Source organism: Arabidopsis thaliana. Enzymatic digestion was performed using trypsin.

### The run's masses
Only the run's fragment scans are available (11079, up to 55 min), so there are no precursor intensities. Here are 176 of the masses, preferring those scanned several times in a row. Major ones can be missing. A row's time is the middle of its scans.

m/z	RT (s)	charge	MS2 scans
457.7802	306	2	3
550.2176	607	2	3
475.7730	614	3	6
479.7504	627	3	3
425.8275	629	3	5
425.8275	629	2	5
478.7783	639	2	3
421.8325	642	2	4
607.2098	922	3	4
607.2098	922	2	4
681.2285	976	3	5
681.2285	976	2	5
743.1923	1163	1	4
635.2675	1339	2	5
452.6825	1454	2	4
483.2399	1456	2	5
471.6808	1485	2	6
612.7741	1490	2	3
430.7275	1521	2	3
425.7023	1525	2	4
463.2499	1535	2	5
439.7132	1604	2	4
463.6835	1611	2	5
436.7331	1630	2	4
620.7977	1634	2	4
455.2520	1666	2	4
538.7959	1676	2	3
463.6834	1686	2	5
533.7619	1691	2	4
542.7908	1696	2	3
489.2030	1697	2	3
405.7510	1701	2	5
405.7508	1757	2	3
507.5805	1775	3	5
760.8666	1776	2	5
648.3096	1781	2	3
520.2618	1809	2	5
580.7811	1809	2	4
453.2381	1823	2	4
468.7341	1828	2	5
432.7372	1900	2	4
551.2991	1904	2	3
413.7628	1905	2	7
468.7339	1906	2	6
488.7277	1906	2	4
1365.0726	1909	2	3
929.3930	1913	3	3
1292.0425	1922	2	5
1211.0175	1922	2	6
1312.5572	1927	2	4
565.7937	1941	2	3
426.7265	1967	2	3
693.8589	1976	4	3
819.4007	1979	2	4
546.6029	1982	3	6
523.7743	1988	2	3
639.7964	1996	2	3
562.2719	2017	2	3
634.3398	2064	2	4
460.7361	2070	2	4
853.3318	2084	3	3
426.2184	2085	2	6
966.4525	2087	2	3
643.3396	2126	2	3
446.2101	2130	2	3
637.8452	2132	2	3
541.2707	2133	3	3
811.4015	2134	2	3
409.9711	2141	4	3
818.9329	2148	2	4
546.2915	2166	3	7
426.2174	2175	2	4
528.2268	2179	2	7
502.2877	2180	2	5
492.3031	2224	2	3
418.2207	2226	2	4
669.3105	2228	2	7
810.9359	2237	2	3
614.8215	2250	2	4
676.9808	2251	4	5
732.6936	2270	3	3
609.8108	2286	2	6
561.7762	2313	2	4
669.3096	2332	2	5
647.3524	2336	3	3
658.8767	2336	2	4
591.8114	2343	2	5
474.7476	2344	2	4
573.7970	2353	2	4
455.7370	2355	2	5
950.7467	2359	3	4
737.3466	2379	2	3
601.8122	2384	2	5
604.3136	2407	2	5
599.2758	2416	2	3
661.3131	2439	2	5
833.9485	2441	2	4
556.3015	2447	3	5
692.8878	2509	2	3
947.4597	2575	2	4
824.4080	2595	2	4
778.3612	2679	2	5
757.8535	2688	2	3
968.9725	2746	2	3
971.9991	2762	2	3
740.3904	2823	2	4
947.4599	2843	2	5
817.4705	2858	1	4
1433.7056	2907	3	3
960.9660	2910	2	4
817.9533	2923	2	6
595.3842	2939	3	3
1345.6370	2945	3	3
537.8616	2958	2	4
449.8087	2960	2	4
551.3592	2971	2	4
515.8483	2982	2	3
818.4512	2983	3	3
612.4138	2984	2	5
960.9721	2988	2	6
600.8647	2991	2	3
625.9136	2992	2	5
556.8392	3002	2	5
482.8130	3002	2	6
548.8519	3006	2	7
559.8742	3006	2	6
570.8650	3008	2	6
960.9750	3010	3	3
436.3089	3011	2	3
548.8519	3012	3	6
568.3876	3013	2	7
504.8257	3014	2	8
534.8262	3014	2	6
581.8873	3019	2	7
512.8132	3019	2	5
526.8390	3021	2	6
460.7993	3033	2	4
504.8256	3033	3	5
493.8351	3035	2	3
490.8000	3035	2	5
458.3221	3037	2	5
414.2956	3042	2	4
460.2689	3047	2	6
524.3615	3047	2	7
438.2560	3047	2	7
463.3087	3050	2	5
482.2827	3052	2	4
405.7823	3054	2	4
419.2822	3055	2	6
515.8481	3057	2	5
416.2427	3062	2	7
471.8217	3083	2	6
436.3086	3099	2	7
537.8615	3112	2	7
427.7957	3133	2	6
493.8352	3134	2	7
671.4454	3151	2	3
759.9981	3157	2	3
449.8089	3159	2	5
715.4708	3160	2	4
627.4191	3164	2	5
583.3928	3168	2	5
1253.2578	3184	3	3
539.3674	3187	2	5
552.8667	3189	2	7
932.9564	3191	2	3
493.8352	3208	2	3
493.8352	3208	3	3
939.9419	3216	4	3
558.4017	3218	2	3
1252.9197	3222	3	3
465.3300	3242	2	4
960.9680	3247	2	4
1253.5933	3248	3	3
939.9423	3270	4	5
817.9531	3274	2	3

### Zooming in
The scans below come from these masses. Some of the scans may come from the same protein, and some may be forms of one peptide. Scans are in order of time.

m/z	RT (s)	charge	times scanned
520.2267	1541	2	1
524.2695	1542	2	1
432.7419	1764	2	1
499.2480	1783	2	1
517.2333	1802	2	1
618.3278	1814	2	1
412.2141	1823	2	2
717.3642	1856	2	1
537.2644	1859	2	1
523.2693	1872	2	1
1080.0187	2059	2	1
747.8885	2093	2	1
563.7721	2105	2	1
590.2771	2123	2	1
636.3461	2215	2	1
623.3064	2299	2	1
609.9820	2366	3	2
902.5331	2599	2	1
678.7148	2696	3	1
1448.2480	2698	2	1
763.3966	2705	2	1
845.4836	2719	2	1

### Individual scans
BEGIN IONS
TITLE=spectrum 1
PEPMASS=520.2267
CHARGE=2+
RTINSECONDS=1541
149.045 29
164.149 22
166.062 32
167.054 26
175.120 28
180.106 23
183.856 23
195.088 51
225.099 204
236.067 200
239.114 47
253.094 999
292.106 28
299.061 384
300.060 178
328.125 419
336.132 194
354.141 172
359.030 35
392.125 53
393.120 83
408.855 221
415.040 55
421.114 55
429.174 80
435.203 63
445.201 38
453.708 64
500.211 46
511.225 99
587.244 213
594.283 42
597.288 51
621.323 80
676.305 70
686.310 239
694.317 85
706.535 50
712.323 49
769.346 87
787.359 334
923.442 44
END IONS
Shortlist: {"DHTVSATHGD": "almost certain"}
From: Eukaryotic initiation factor 4A-1 (EIF4A1, P41376) (or a close relative)
Interpreted peaks:
328.125	y(3)+
429.174	y(4)+
500.211	y(5)+
587.244	y(6)+
686.310	y(7)+
787.359	y(8)+
253.094	b(2)+
354.141	b(3)+
712.323	b(7)+
453.708	b(9)++
769.346	y(8)-H2O+
336.132	b(3)-H2O+
435.203	b(4)-H2O+
694.317	b(7)-H2O+
225.099	a(2)+
511.225	parent-H2O++
195.088	int. HG
239.114	int. HT

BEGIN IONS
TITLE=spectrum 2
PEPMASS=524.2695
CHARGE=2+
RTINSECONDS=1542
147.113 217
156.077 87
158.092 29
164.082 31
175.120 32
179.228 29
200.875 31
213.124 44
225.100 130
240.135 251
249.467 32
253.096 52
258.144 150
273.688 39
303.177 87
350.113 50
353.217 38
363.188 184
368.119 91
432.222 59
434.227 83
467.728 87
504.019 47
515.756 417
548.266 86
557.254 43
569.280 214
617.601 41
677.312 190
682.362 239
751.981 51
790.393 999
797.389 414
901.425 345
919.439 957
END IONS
Shortlist: {"KELENASEK": "almost certain"}
From: Protein DSS1 HOMOLOG ON CHROMOSOME V (DSS1(V), Q9FL96)
Interpreted peaks:
147.113	y(1)+
363.188	y(3)+
434.227	y(4)+
548.266	y(5)+
677.312	y(6)+
790.393	y(7)+
919.439	y(8)+
258.144	b(2)+
901.425	b(8)+
240.135	b(2)-H2O+
353.217	b(3)-H2O+
515.756	parent-NH3++
Apparently also in the isolation window: NHDLHEQR (2+), giving y(1)+ 175.120, y(2)+ 303.177, y(3)+ 432.222, y(4)+ 569.280, y(5)+ 682.362, y(6)+ 797.389

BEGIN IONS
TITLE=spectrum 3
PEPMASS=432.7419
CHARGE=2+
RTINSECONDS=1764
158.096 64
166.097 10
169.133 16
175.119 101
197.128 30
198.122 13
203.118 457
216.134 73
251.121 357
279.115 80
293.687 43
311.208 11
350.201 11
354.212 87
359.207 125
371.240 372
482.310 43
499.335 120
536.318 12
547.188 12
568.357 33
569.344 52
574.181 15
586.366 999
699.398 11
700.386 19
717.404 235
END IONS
Shortlist: {"FMSKPVR": "almost certain"}
From: Eukaryotic initiation factor 4A-1 (EIF4A1, P41376) (or a close relative)
Interpreted peaks:
175.119	y(1)+
371.240	y(3)+
499.335	y(4)+
586.366	y(5)+
293.687	y(5)++
717.404	y(6)+
359.207	y(6)++
279.115	b(2)+
354.212	y(3)-NH3+
482.310	y(4)-NH3+
568.357	y(5)-H2O+
569.344	y(5)-NH3+
699.398	y(6)-H2O+
700.386	y(6)-NH3+
350.201	y(6)-H2O++
251.121	a(2)+
169.133	int. PV-CO
197.128	int. PV
198.122	int. SK-H2O
216.134	int. SK

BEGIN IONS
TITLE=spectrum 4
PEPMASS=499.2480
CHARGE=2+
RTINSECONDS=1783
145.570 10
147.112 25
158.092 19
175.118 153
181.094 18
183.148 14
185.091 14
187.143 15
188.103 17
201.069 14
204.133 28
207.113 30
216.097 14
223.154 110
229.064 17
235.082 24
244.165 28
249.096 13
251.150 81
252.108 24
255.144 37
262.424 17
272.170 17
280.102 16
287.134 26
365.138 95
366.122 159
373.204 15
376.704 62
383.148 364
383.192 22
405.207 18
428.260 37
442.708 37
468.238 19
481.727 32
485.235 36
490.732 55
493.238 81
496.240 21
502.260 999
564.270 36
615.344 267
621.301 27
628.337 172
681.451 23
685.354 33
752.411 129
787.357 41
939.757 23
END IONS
Shortlist: {"MNHIPTER": "almost certain"}
From: Brefeldin A-inhibited guanine nucleotide-exchange protein 5 (BIG5, F4IXW2)
Interpreted peaks:
175.118	y(1)+
405.207	y(3)+
502.260	y(4)+
615.344	y(5)+
376.704	y(6)++
383.148	b(3)+
158.092	y(1)-NH3+
287.134	y(2)-NH3+
485.235	y(4)-NH3+
229.064	b(2)-NH3+
365.138	b(3)-H2O+
366.122	b(3)-NH3+
490.732	parent-NH3++
223.154	int. HI-CO
251.150	int. HI
252.108	int. NH

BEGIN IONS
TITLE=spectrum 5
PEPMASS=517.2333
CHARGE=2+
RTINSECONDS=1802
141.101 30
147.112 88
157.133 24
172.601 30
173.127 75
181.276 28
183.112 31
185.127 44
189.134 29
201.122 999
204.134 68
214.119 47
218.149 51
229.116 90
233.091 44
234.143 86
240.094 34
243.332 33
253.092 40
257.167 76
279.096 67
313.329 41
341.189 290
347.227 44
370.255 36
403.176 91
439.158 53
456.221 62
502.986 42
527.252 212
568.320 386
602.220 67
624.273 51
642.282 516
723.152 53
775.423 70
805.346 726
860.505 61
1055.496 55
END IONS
Shortlist: {"DLYDADHGK": "almost certain"}
From: ATP sulfurylase 1, chloroplastic (APS1, Q9LIK9) (or a close relative)
Interpreted peaks:
147.112	y(1)+
204.134	y(2)+
341.189	y(3)+
456.221	y(4)+
527.252	y(5)+
642.282	y(6)+
805.346	y(7)+
403.176	y(7)++
229.116	b(2)+
624.273	y(6)-H2O+
201.122	a(2)+
253.092	int. DH
279.096	int. YD
439.158	int. DADH

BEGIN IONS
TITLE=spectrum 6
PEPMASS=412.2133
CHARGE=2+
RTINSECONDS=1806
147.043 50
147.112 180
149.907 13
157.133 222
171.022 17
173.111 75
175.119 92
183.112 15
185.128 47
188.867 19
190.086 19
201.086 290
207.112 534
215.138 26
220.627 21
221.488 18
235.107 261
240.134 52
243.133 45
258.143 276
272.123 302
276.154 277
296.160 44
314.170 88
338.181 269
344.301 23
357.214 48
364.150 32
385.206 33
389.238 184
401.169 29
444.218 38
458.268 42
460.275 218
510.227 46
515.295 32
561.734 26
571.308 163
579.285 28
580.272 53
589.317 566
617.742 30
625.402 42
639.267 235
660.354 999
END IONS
Shortlist: {"YAEAIEK": "almost certain"}
From: Tetratricopeptide repeat (TPR)-like superfamily protein (TPR8, F4JG03)
Interpreted peaks:
147.112	y(1)+
276.154	y(2)+
389.238	y(3)+
460.275	y(4)+
589.317	y(5)+
660.354	y(6)+
235.107	b(2)+
364.150	b(3)+
258.143	y(2)-H2O+
571.308	y(5)-H2O+
207.112	a(2)+
157.133	int. AI-CO
185.128	int. AI
201.086	int. AE
215.138	int. IE-CO
243.133	int. IE
272.123	int. AEA
296.160	int. EAI-H2O
314.170	int. EAI
385.206	int. AEAI

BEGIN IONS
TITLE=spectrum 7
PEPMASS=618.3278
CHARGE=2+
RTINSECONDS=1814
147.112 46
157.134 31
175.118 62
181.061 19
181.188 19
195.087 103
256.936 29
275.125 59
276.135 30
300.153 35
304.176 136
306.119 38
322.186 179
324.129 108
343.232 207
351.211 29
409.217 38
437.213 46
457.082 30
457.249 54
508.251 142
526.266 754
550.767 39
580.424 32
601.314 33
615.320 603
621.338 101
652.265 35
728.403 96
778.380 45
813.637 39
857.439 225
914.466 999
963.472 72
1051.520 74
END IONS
Shortlist: {"ALHGEIPQSQR": "almost certain"}
From: DEAD-box ATP-dependent RNA helicase 7 (RH7, Q39189)
Interpreted peaks:
175.118	y(1)+
615.320	y(5)+
728.403	y(6)+
857.439	y(7)+
914.466	y(8)+
1051.520	y(9)+
526.266	y(9)++
322.186	b(3)+
508.251	b(5)+
621.338	b(6)+
304.176	b(3)-H2O+
157.134	a(2)+
195.087	int. HG
300.153	int. GEI
306.119	int. HGE-H2O
324.129	int. HGE
437.213	int. LHGE

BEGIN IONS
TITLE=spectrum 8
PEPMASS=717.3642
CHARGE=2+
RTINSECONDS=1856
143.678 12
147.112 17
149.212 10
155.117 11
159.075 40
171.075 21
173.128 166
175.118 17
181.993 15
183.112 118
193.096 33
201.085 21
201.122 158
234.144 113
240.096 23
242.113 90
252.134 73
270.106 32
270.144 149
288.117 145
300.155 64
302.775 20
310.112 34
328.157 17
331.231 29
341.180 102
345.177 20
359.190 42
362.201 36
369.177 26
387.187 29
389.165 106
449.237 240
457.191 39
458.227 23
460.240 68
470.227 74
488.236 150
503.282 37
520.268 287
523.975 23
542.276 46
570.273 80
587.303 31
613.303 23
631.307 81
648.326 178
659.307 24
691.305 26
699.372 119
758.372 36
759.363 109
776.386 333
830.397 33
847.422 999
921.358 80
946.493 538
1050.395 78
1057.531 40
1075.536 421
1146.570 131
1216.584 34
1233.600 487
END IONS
Shortlist: {"VTSAEVAQQASQSK": "almost certain"}
From: Brefeldin A-inhibited guanine nucleotide-exchange protein 5 (BIG5, F4IXW2)
Interpreted peaks:
147.112	y(1)+
234.144	y(2)+
362.201	y(3)+
449.237	y(4)+
520.268	y(5)+
648.326	y(6)+
776.386	y(7)+
847.422	y(8)+
946.493	y(9)+
1075.536	y(10)+
1146.570	y(11)+
1233.600	y(12)+
201.122	b(2)+
359.190	b(4)+
488.236	b(5)+
587.303	b(6)+
345.177	y(3)-NH3+
631.307	y(6)-NH3+
758.372	y(7)-H2O+
759.363	y(7)-NH3+
830.397	y(8)-NH3+
1057.531	y(10)-H2O+
1216.584	y(12)-NH3+
659.307	y(13)-NH3++
183.112	b(2)-H2O+
270.144	b(3)-H2O+
341.180	b(4)-H2O+
470.227	b(5)-H2O+
173.128	a(2)+
460.240	a(5)+
159.075	int. SA
201.085	int. AE
270.106	int. SAE-H2O
288.117	int. SAE
300.155	int. AEV
387.187	int. SAEV
389.165	int. TSAE

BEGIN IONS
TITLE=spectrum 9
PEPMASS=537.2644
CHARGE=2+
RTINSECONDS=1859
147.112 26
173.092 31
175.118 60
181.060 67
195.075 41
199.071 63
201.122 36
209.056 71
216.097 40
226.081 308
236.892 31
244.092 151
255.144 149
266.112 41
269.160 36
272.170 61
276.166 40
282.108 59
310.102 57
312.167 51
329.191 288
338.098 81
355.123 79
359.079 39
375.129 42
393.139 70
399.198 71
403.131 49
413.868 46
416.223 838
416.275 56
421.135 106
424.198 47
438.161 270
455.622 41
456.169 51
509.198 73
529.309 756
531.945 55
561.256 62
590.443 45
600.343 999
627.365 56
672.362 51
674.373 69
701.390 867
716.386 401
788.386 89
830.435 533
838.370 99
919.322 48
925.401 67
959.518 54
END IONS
Shortlist: {"ENETALSGPR": "almost certain"}
From: At2g43770 (At2g43770, O22826)
Interpreted peaks:
175.118	y(1)+
272.170	y(2)+
329.191	y(3)+
416.223	y(4)+
529.309	y(5)+
600.343	y(6)+
701.390	y(7)+
830.435	y(8)+
244.092	b(2)+
255.144	y(2)-NH3+
312.167	y(3)-NH3+
399.198	y(4)-NH3+
226.081	b(2)-H2O+
355.123	b(3)-H2O+
456.169	b(4)-H2O+
216.097	a(2)+
173.092	int. TA
201.122	int. LS

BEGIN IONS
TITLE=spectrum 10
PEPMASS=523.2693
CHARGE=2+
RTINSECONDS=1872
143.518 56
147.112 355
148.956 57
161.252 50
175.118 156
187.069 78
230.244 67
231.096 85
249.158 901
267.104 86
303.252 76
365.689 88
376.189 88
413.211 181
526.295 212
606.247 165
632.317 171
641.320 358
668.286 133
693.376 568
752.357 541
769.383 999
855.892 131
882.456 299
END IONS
Shortlist: {"YLQDLHEK": "almost certain"}
From: Deoxynucleoside kinase domain-containing protein (AN1_LOCUS6234, A0A654ENJ6)
Interpreted peaks:
147.112	y(1)+
413.211	y(3)+
526.295	y(4)+
641.320	y(5)+
769.383	y(6)+
882.456	y(7)+
752.357	y(6)-NH3+
376.189	y(6)-H2O++
249.158	a(2)+

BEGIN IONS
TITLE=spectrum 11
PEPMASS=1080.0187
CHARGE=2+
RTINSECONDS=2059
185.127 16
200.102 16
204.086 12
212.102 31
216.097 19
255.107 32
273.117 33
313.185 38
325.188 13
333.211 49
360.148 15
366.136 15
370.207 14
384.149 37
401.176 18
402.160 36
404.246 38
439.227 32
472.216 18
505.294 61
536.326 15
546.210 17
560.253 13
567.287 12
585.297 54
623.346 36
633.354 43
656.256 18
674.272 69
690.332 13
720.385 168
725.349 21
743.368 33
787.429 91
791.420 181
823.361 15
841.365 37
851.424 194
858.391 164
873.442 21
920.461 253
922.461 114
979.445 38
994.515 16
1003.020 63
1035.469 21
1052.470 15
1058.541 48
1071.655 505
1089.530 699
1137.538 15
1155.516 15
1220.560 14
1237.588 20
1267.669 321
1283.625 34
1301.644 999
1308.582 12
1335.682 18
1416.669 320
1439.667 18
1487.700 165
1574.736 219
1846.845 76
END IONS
Shortlist: {"IAQGSQSADPNPAMASQTASVK": "almost certain"}
From: Brefeldin A-inhibited guanine nucleotide-exchange protein 5 (BIG5, F4IXW2)
Interpreted peaks:
333.211	y(3)+
404.246	y(4)+
505.294	y(5)+
633.354	y(6)+
720.385	y(7)+
791.420	y(8)+
922.461	y(9)+
1301.644	y(13)+
1416.669	y(14)+
1487.700	y(15)+
1574.736	y(16)+
1846.845	y(19)+
185.127	b(2)+
313.185	b(3)+
370.207	b(4)+
585.297	b(6)+
743.368	b(8)+
858.391	b(9)+
1283.625	y(13)-H2O+
979.445	y(20)-NH3++
439.227	b(5)-H2O+
567.287	b(6)-H2O+
725.349	b(8)-H2O+
841.365	b(9)-NH3+
200.102	int. AQ
212.102	int. PN
216.097	int. SQ
255.107	int. QGS-H2O
273.117	int. QGS
360.148	int. GSQS
401.176	int. QGSQ
402.160	int. QSAD

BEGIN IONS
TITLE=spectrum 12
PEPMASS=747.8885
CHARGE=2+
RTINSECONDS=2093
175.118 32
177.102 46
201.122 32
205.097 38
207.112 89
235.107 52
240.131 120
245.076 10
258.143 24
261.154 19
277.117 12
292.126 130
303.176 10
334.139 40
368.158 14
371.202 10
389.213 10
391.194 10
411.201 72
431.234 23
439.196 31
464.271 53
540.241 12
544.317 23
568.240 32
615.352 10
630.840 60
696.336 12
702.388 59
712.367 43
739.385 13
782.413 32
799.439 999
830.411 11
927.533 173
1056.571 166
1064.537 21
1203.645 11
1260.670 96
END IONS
Shortlist: {"AYGFEKPSAIQQR": "almost certain"}
From: Eukaryotic initiation factor 4A-1 (EIF4A1, P41376) (or a close relative)
Interpreted peaks:
175.118	y(1)+
303.176	y(2)+
431.234	y(3)+
544.317	y(4)+
615.352	y(5)+
702.388	y(6)+
799.439	y(7)+
927.533	y(8)+
464.271	y(8)++
1056.571	y(9)+
1203.645	y(10)+
1260.670	y(11)+
630.840	y(11)++
712.367	y(12)++
235.107	b(2)+
292.126	b(3)+
439.196	b(4)+
568.240	b(5)+
696.336	b(6)+
1064.537	b(10)+
782.413	y(7)-NH3+
207.112	a(2)+
411.201	a(4)+
540.241	a(5)+
177.102	int. GF-CO
205.097	int. GF
240.131	int. EK-H2O
258.143	int. EK
277.117	int. FE
334.139	int. GFE
368.158	int. YGF

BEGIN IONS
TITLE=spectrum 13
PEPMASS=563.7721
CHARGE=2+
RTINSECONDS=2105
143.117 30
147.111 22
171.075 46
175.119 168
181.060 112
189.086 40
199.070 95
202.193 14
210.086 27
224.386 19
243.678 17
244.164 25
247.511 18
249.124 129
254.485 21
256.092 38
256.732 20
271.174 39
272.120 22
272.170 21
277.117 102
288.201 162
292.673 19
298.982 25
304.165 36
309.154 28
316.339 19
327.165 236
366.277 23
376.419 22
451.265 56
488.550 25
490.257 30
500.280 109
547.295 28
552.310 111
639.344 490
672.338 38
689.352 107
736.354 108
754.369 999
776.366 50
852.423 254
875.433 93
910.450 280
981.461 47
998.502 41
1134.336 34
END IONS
Shortlist: {"ESGVDSTYLR": "almost certain"}
From: Acetolactate synthase small subunit 2, chloroplastic (AHASS2, Q9FFF4)
Interpreted peaks:
175.119	y(1)+
288.201	y(2)+
451.265	y(3)+
552.310	y(4)+
639.344	y(5)+
754.369	y(6)+
910.450	y(8)+
271.174	y(2)-NH3+
736.354	y(6)-H2O+
199.070	b(2)-H2O+
256.092	b(3)-H2O+
189.086	a(2)+
Apparently also in the isolation window: FEYQAEVSR (2+), giving b(2)+ 277.117, y(4)+ 490.257, y(6)+ 689.352, y(7)+ 852.423, y(8)+ 981.461

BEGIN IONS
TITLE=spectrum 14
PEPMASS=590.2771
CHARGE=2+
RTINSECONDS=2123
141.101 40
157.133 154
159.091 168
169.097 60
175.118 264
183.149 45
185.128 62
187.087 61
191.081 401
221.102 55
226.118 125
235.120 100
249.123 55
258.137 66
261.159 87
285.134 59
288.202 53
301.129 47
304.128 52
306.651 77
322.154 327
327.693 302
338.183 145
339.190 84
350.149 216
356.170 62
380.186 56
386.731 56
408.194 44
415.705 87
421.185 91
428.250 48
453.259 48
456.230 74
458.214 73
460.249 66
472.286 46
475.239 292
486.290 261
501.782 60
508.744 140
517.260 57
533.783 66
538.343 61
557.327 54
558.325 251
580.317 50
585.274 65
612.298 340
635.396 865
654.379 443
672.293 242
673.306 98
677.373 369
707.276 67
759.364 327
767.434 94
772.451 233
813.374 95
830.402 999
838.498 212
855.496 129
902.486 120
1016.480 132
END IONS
Shortlist: {"YWAFHHYR": "almost certain"}
From: La-related protein 1A (LARP1A, Q940X9)
Interpreted peaks:
175.118	y(1)+
338.183	y(2)+
475.239	y(3)+
612.298	y(4)+
306.651	y(4)++
759.364	y(5)+
380.186	y(5)++
830.402	y(6)+
415.705	y(6)++
1016.480	y(7)+
508.744	y(7)++
350.149	b(2)+
421.185	b(3)+
458.214	y(3)-NH3+
813.374	y(6)-NH3+
322.154	a(2)+
356.170	int. AFH
159.091	immonium W

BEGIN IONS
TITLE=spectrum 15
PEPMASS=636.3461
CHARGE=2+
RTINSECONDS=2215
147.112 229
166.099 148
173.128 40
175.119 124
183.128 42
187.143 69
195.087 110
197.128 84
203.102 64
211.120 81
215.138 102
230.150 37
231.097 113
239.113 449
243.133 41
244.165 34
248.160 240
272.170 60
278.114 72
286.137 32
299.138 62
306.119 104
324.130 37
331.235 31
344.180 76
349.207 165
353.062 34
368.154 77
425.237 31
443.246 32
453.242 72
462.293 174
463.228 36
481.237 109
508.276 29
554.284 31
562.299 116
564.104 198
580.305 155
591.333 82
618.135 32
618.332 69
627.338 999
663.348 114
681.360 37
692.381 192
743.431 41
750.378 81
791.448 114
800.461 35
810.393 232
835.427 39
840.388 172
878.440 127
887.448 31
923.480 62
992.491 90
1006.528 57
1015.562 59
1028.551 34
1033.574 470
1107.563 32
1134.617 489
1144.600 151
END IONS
Shortlist: {"HTELVTELTTK": "almost certain"}
From: Serrate RNA effector molecule (SE, Q9ZVD0)
Interpreted peaks:
147.112	y(1)+
248.160	y(2)+
349.207	y(3)+
462.293	y(4)+
591.333	y(5)+
692.381	y(6)+
791.448	y(7)+
1033.574	y(9)+
1134.617	y(10)+
239.113	b(2)+
368.154	b(3)+
481.237	b(4)+
580.305	b(5)+
681.360	b(6)+
810.393	b(7)+
923.480	b(8)+
230.150	y(2)-H2O+
1015.562	y(9)-H2O+
463.228	b(4)-H2O+
562.299	b(5)-H2O+
663.348	b(6)-H2O+
453.242	b(8)-H2O++
1006.528	b(9)-H2O+
1107.563	b(10)-H2O+
554.284	b(10)-H2O++
211.120	a(2)+
627.338	parent-H2O++
187.143	int. LT-CO
197.128	int. LT-H2O
203.102	int. TT
215.138	int. LT
231.097	int. TE
243.133	int. EL
344.180	int. TEL
443.246	int. TELV

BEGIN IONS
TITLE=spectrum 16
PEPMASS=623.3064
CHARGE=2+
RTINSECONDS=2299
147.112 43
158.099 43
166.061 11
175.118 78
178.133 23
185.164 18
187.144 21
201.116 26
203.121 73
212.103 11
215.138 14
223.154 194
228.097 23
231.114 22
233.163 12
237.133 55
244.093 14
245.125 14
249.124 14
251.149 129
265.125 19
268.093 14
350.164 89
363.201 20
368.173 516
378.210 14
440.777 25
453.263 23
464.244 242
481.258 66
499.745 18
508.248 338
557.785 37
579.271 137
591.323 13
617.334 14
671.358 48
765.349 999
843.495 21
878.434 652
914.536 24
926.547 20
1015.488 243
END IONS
Shortlist: {"MVHIWDTTSR": "almost certain"}
From: At2g43770 (At2g43770, O22826)
Interpreted peaks:
175.118	y(1)+
363.201	y(3)+
464.244	y(4)+
579.271	y(5)+
765.349	y(6)+
878.434	y(7)+
1015.488	y(8)+
508.248	y(8)++
557.785	y(9)++
231.114	b(2)+
368.173	b(3)+
481.258	b(4)+
245.125	y(2)-NH3+
350.164	b(3)-H2O+
203.121	a(2)+
453.263	a(4)+
223.154	int. HI-CO
237.133	int. VH
251.149	int. HI

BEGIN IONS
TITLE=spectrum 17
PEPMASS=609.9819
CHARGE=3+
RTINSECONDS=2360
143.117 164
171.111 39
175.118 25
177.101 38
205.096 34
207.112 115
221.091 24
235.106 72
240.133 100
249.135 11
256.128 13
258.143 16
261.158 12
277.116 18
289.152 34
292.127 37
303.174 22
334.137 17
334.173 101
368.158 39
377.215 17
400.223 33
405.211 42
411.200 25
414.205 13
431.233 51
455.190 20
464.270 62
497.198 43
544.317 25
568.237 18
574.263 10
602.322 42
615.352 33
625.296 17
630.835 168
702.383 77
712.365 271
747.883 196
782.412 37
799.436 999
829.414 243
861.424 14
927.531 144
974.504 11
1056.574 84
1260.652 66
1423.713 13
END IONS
Compared with scan 12, this peptide measures about 333.16 Da heavier. The peaks in common include that scan's y(6)+, y(7)+, y(8)+, y(8)++, y(9)+, y(11)+, y(11)++ and y(12)++. Moved by the same mass: that scan's b(3)+ to 625.296 (b(6)+ here).
Shortlist: {"GIYAYGFEKPSAIQQR": "almost certain"}
From: Eukaryotic initiation factor 4A-1 (EIF4A1, P41376) (or a close relative)
Interpreted peaks:
175.118	y(1)+
303.174	y(2)+
431.233	y(3)+
544.317	y(4)+
615.352	y(5)+
702.383	y(6)+
799.436	y(7)+
400.223	y(7)++
927.531	y(8)+
464.270	y(8)++
1056.574	y(9)+
602.322	y(10)++
1260.652	y(11)+
630.835	y(11)++
1423.713	y(12)+
712.365	y(12)++
747.883	y(13)++
829.414	y(14)++
171.111	b(2)+
334.173	b(3)+
405.211	b(4)+
625.296	b(6)+
414.205	y(3)-NH3+
782.412	y(7)-NH3+
143.117	a(2)+
377.215	a(4)+
177.101	int. GF-CO
205.096	int. GF
207.112	int. YA-CO
221.091	int. YG
235.106	int. YA
240.133	int. EK-H2O
256.128	int. PSA
258.143	int. EK
277.116	int. FE
292.127	int. AYG
334.137	int. GFE
368.158	int. YGF
455.190	int. YAYG
497.198	int. YGFE

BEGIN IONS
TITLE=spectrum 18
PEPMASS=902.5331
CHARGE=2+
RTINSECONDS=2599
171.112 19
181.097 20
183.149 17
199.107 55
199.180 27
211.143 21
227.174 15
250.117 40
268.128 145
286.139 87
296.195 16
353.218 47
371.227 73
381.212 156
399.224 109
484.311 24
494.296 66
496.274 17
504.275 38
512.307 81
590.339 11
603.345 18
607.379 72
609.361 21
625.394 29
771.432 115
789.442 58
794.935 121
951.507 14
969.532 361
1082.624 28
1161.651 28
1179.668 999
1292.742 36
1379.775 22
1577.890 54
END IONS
Shortlist: {"IIPTSIPIPTPAVTGQAK": "almost certain"}
From: a variant or close relative of La-related protein 1A (LARP1A, Q940X9)
Interpreted peaks:
504.275	y(5)+
603.345	y(6)+
771.432	y(8)+
969.532	y(10)+
1082.624	y(11)+
1179.668	y(12)+
590.339	y(12)++
1292.742	y(13)+
1379.775	y(14)+
1577.890	y(16)+
789.442	y(16)++
227.174	b(2)+
512.307	b(5)+
625.394	b(6)+
951.507	y(10)-H2O+
1161.651	y(12)-H2O+
494.296	b(5)-H2O+
607.379	b(6)-H2O+
199.180	a(2)+
484.311	a(5)+
171.112	int. AV
181.097	int. PT-H2O
183.149	int. IP-CO
199.107	int. PT
211.143	int. IP
268.128	int. PTS-H2O
286.139	int. PTS
399.224	int. IPTS
496.274	int. PTSIP
609.361	int. PTSIPI

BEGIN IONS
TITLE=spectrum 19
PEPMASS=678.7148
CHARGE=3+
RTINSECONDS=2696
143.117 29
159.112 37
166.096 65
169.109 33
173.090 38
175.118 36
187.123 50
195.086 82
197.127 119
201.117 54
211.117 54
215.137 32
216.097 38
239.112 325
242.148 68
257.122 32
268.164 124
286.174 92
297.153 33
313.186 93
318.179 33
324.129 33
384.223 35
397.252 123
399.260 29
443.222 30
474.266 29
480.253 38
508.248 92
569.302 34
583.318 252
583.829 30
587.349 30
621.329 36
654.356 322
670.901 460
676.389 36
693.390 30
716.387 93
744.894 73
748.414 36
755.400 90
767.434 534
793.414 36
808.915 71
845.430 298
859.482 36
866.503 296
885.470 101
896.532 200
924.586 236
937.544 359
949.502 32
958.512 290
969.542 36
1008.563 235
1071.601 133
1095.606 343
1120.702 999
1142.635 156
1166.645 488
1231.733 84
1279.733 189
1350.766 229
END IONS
Shortlist: {"VSQGALQALASAAVLAGEHLK": "almost certain"}
From: CLIP-associated protein (CLASP, Q8RWY6)
Interpreted peaks:
397.252	y(3)+
583.318	y(5)+
654.356	y(6)+
767.434	y(7)+
384.223	y(7)++
866.503	y(8)+
937.544	y(9)+
1008.563	y(10)+
1095.606	y(11)+
1166.645	y(12)+
583.829	y(12)++
1279.733	y(13)+
1350.766	y(14)+
443.222	b(5)+
755.400	b(8)+
297.153	b(3)-H2O+
159.112	a(2)+
216.097	int. SQ
242.148	int. LQ
257.122	int. QGA
313.186	int. ALQ
324.129	int. GEH

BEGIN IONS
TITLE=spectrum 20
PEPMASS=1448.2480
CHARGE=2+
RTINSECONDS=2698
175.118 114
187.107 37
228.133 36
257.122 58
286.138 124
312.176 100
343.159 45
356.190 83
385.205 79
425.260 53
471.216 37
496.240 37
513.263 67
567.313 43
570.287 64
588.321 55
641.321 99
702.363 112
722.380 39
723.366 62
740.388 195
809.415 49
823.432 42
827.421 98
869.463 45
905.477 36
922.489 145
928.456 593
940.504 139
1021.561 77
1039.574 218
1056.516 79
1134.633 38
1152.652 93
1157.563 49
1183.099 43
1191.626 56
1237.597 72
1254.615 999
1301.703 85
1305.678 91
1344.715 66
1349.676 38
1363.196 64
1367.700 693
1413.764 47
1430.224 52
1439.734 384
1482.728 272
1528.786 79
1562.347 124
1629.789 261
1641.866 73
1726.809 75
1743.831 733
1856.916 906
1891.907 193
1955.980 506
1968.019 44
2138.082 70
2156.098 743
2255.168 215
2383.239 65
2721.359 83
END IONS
Shortlist: {"GIDVQQVSLVINFDLPTQPENYLHR": "almost certain"}
From: Eukaryotic initiation factor 4A-1 (EIF4A1, P41376) (or a close relative)
Interpreted peaks:
175.118	y(1)+
312.176	y(2)+
425.260	y(3)+
588.321	y(4)+
702.363	y(5)+
928.456	y(7)+
1056.516	y(8)+
1157.563	y(9)+
1254.615	y(10)+
1367.700	y(11)+
1482.728	y(12)+
1629.789	y(13)+
1743.831	y(14)+
1856.916	y(15)+
1955.980	y(16)+
2156.098	y(18)+
2255.168	y(19)+
2383.239	y(20)+
1305.678	y(22)++
1363.196	y(23)++
286.138	b(3)+
385.205	b(4)+
513.263	b(5)+
641.321	b(6)+
740.388	b(7)+
827.421	b(8)+
940.504	b(9)+
1039.574	b(10)+
1152.652	b(11)+
1413.764	b(13)+
1528.786	b(14)+
1641.866	b(15)+
1968.019	b(18)+
2721.359	b(24)+
1237.597	y(10)-NH3+
1349.676	y(11)-H2O+
1726.809	y(14)-NH3+
2138.082	y(18)-H2O+
496.240	b(5)-NH3+
722.380	b(7)-H2O+
723.366	b(7)-NH3+
809.415	b(8)-H2O+
922.489	b(9)-H2O+
1021.561	b(10)-H2O+
1439.734	parent-NH3++
187.107	int. VS
228.133	int. VQ
257.122	int. QQ
343.159	int. DVQ
356.190	int. VQQ
471.216	int. DVQQ

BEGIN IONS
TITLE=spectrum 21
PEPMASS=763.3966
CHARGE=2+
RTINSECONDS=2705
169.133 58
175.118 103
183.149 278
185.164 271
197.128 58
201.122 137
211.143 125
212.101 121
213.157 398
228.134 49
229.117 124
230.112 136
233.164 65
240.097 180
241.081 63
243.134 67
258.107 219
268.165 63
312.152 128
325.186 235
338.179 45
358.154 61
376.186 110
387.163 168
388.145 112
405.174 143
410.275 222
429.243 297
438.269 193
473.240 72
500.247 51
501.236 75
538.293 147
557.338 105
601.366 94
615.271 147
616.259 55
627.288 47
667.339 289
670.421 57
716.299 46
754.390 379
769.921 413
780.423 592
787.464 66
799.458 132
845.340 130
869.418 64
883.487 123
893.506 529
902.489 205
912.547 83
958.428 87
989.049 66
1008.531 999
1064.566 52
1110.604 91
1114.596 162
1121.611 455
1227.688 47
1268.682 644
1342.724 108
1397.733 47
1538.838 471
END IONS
Shortlist: {"QEFIDIIETVYR": "almost certain"}
From: Thioredoxin-like protein YLS8 (YLS8, Q9FE62)
Interpreted peaks:
175.118	y(1)+
338.179	y(2)+
538.293	y(4)+
667.339	y(5)+
780.423	y(6)+
893.506	y(7)+
1008.531	y(8)+
1121.611	y(9)+
1268.682	y(10)+
1397.733	y(11)+
258.107	b(2)+
405.174	b(3)+
240.097	b(2)-H2O+
241.081	b(2)-NH3+
387.163	b(3)-H2O+
388.145	b(3)-NH3+
500.247	b(4)-H2O+
501.236	b(4)-NH3+
615.271	b(5)-H2O+
616.259	b(5)-NH3+
230.112	a(2)+
754.390	parent-H2O++
201.122	int. TV
229.117	int. ID
243.134	int. IE
376.186	int. FID

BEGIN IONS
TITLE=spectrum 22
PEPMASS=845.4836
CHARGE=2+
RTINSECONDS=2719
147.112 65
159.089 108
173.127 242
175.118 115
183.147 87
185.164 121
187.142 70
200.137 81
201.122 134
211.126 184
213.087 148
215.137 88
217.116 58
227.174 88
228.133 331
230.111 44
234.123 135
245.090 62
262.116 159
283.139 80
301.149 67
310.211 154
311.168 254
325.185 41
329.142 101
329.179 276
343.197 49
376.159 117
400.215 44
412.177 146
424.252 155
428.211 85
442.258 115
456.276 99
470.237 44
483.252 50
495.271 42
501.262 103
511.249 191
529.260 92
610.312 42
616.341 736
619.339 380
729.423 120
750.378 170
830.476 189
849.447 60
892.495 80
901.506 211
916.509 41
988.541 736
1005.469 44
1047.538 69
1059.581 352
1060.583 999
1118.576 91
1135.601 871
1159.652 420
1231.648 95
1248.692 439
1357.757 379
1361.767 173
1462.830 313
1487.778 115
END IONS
Shortlist: {"VQTLLFSATLPSWVK": "almost certain"}
From: DEAD-box ATP-dependent RNA helicase 7 (RH7, Q39189)
Interpreted peaks:
147.112	y(1)+
616.341	y(5)+
729.423	y(6)+
830.476	y(7)+
901.506	y(8)+
988.541	y(9)+
1135.601	y(10)+
1248.692	y(11)+
1361.767	y(12)+
1462.830	y(13)+
228.133	b(2)+
329.179	b(3)+
442.258	b(4)+
1118.576	y(10)-NH3+
1231.648	y(11)-NH3+
311.168	b(3)-H2O+
424.252	b(4)-H2O+
200.137	a(2)+
187.142	int. TL-CO
215.137	int. TL
227.174	int. LL
230.111	int. QT
325.185	int. QTL-H2O
343.197	int. QTL
456.276	int. QTLL
470.237	int. PSWV
159.089	immonium W

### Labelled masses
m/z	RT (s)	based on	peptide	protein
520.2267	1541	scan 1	DHTVSATHGD	EIF4A1 (or a close relative)
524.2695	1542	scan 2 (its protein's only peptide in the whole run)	KELENASEK	DSS1(V) (rests on one peptide)
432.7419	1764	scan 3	FMSKPVR	EIF4A1 (or a close relative)
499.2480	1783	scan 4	MNHIPTER	BIG5
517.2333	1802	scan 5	DLYDADHGK	APS1 (or a close relative)
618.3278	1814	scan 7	ALHGEIPQSQR	RH7
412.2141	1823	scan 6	YAEAIEK	TPR8
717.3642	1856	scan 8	VTSAEVAQQASQSK	BIG5
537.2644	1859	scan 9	ENETALSGPR	At2g43770 (O22826)
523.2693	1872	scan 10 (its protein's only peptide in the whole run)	YLQDLHEK	Deoxynucleoside kinase domain-containing protein (A0A654ENJ6) (rests on one peptide)
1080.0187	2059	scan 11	IAQGSQSADPNPAMASQTASVK	BIG5
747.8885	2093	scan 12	AYGFEKPSAIQQR	EIF4A1 (or a close relative)
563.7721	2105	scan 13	ESGVDSTYLR	AHASS2
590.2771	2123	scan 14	YWAFHHYR	LARP1A
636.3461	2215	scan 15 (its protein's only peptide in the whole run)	HTELVTELTTK	SE (rests on one peptide)
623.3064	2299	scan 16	MVHIWDTTSR	At2g43770 (O22826)
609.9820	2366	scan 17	GIYAYGFEKPSAIQQR	EIF4A1 (or a close relative)
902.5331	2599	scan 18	IIPTSIPIPTPAVTGQAK	a variant or close relative of LARP1A
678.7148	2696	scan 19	VSQGALQALASAAVLAGEHLK	CLASP
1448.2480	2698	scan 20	GIDVQQVSLVINFDLPTQPENYLHR	EIF4A1 (or a close relative)
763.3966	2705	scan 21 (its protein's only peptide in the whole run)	QEFIDIIETVYR	YLS8 (rests on one peptide)
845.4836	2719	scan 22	VQTLLFSATLPSWVK	RH7

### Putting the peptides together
- Scans 1, 3, 12, 17 and 20: 5 peptides of Eukaryotic initiation factor 4A-1 (EIF4A1, P41376). These scans cover residues 53-68, 233-239, 302-311 and 341-365 of its 412 residues. Each could also come from a close relative.
- Scans 4, 8 and 11: 3 peptides of Brefeldin A-inhibited guanine nucleotide-exchange protein 5 (BIG5, F4IXW2). These scans cover residues 71-84, 498-519 and 1594-1601 of its 1739 residues.
- Scans 7 and 22: 2 peptides of DEAD-box ATP-dependent RNA helicase 7 (RH7, Q39189). These scans cover residues 282-296 and 375-385 of its 671 residues.
- Scans 9 and 16: 2 peptides of At2g43770 (At2g43770, O22826). These scans cover residues 7-16 and 295-304 of its 343 residues.
- Scans 14 and 18: 2 peptides of La-related protein 1A (LARP1A, Q940X9) or of its close relatives.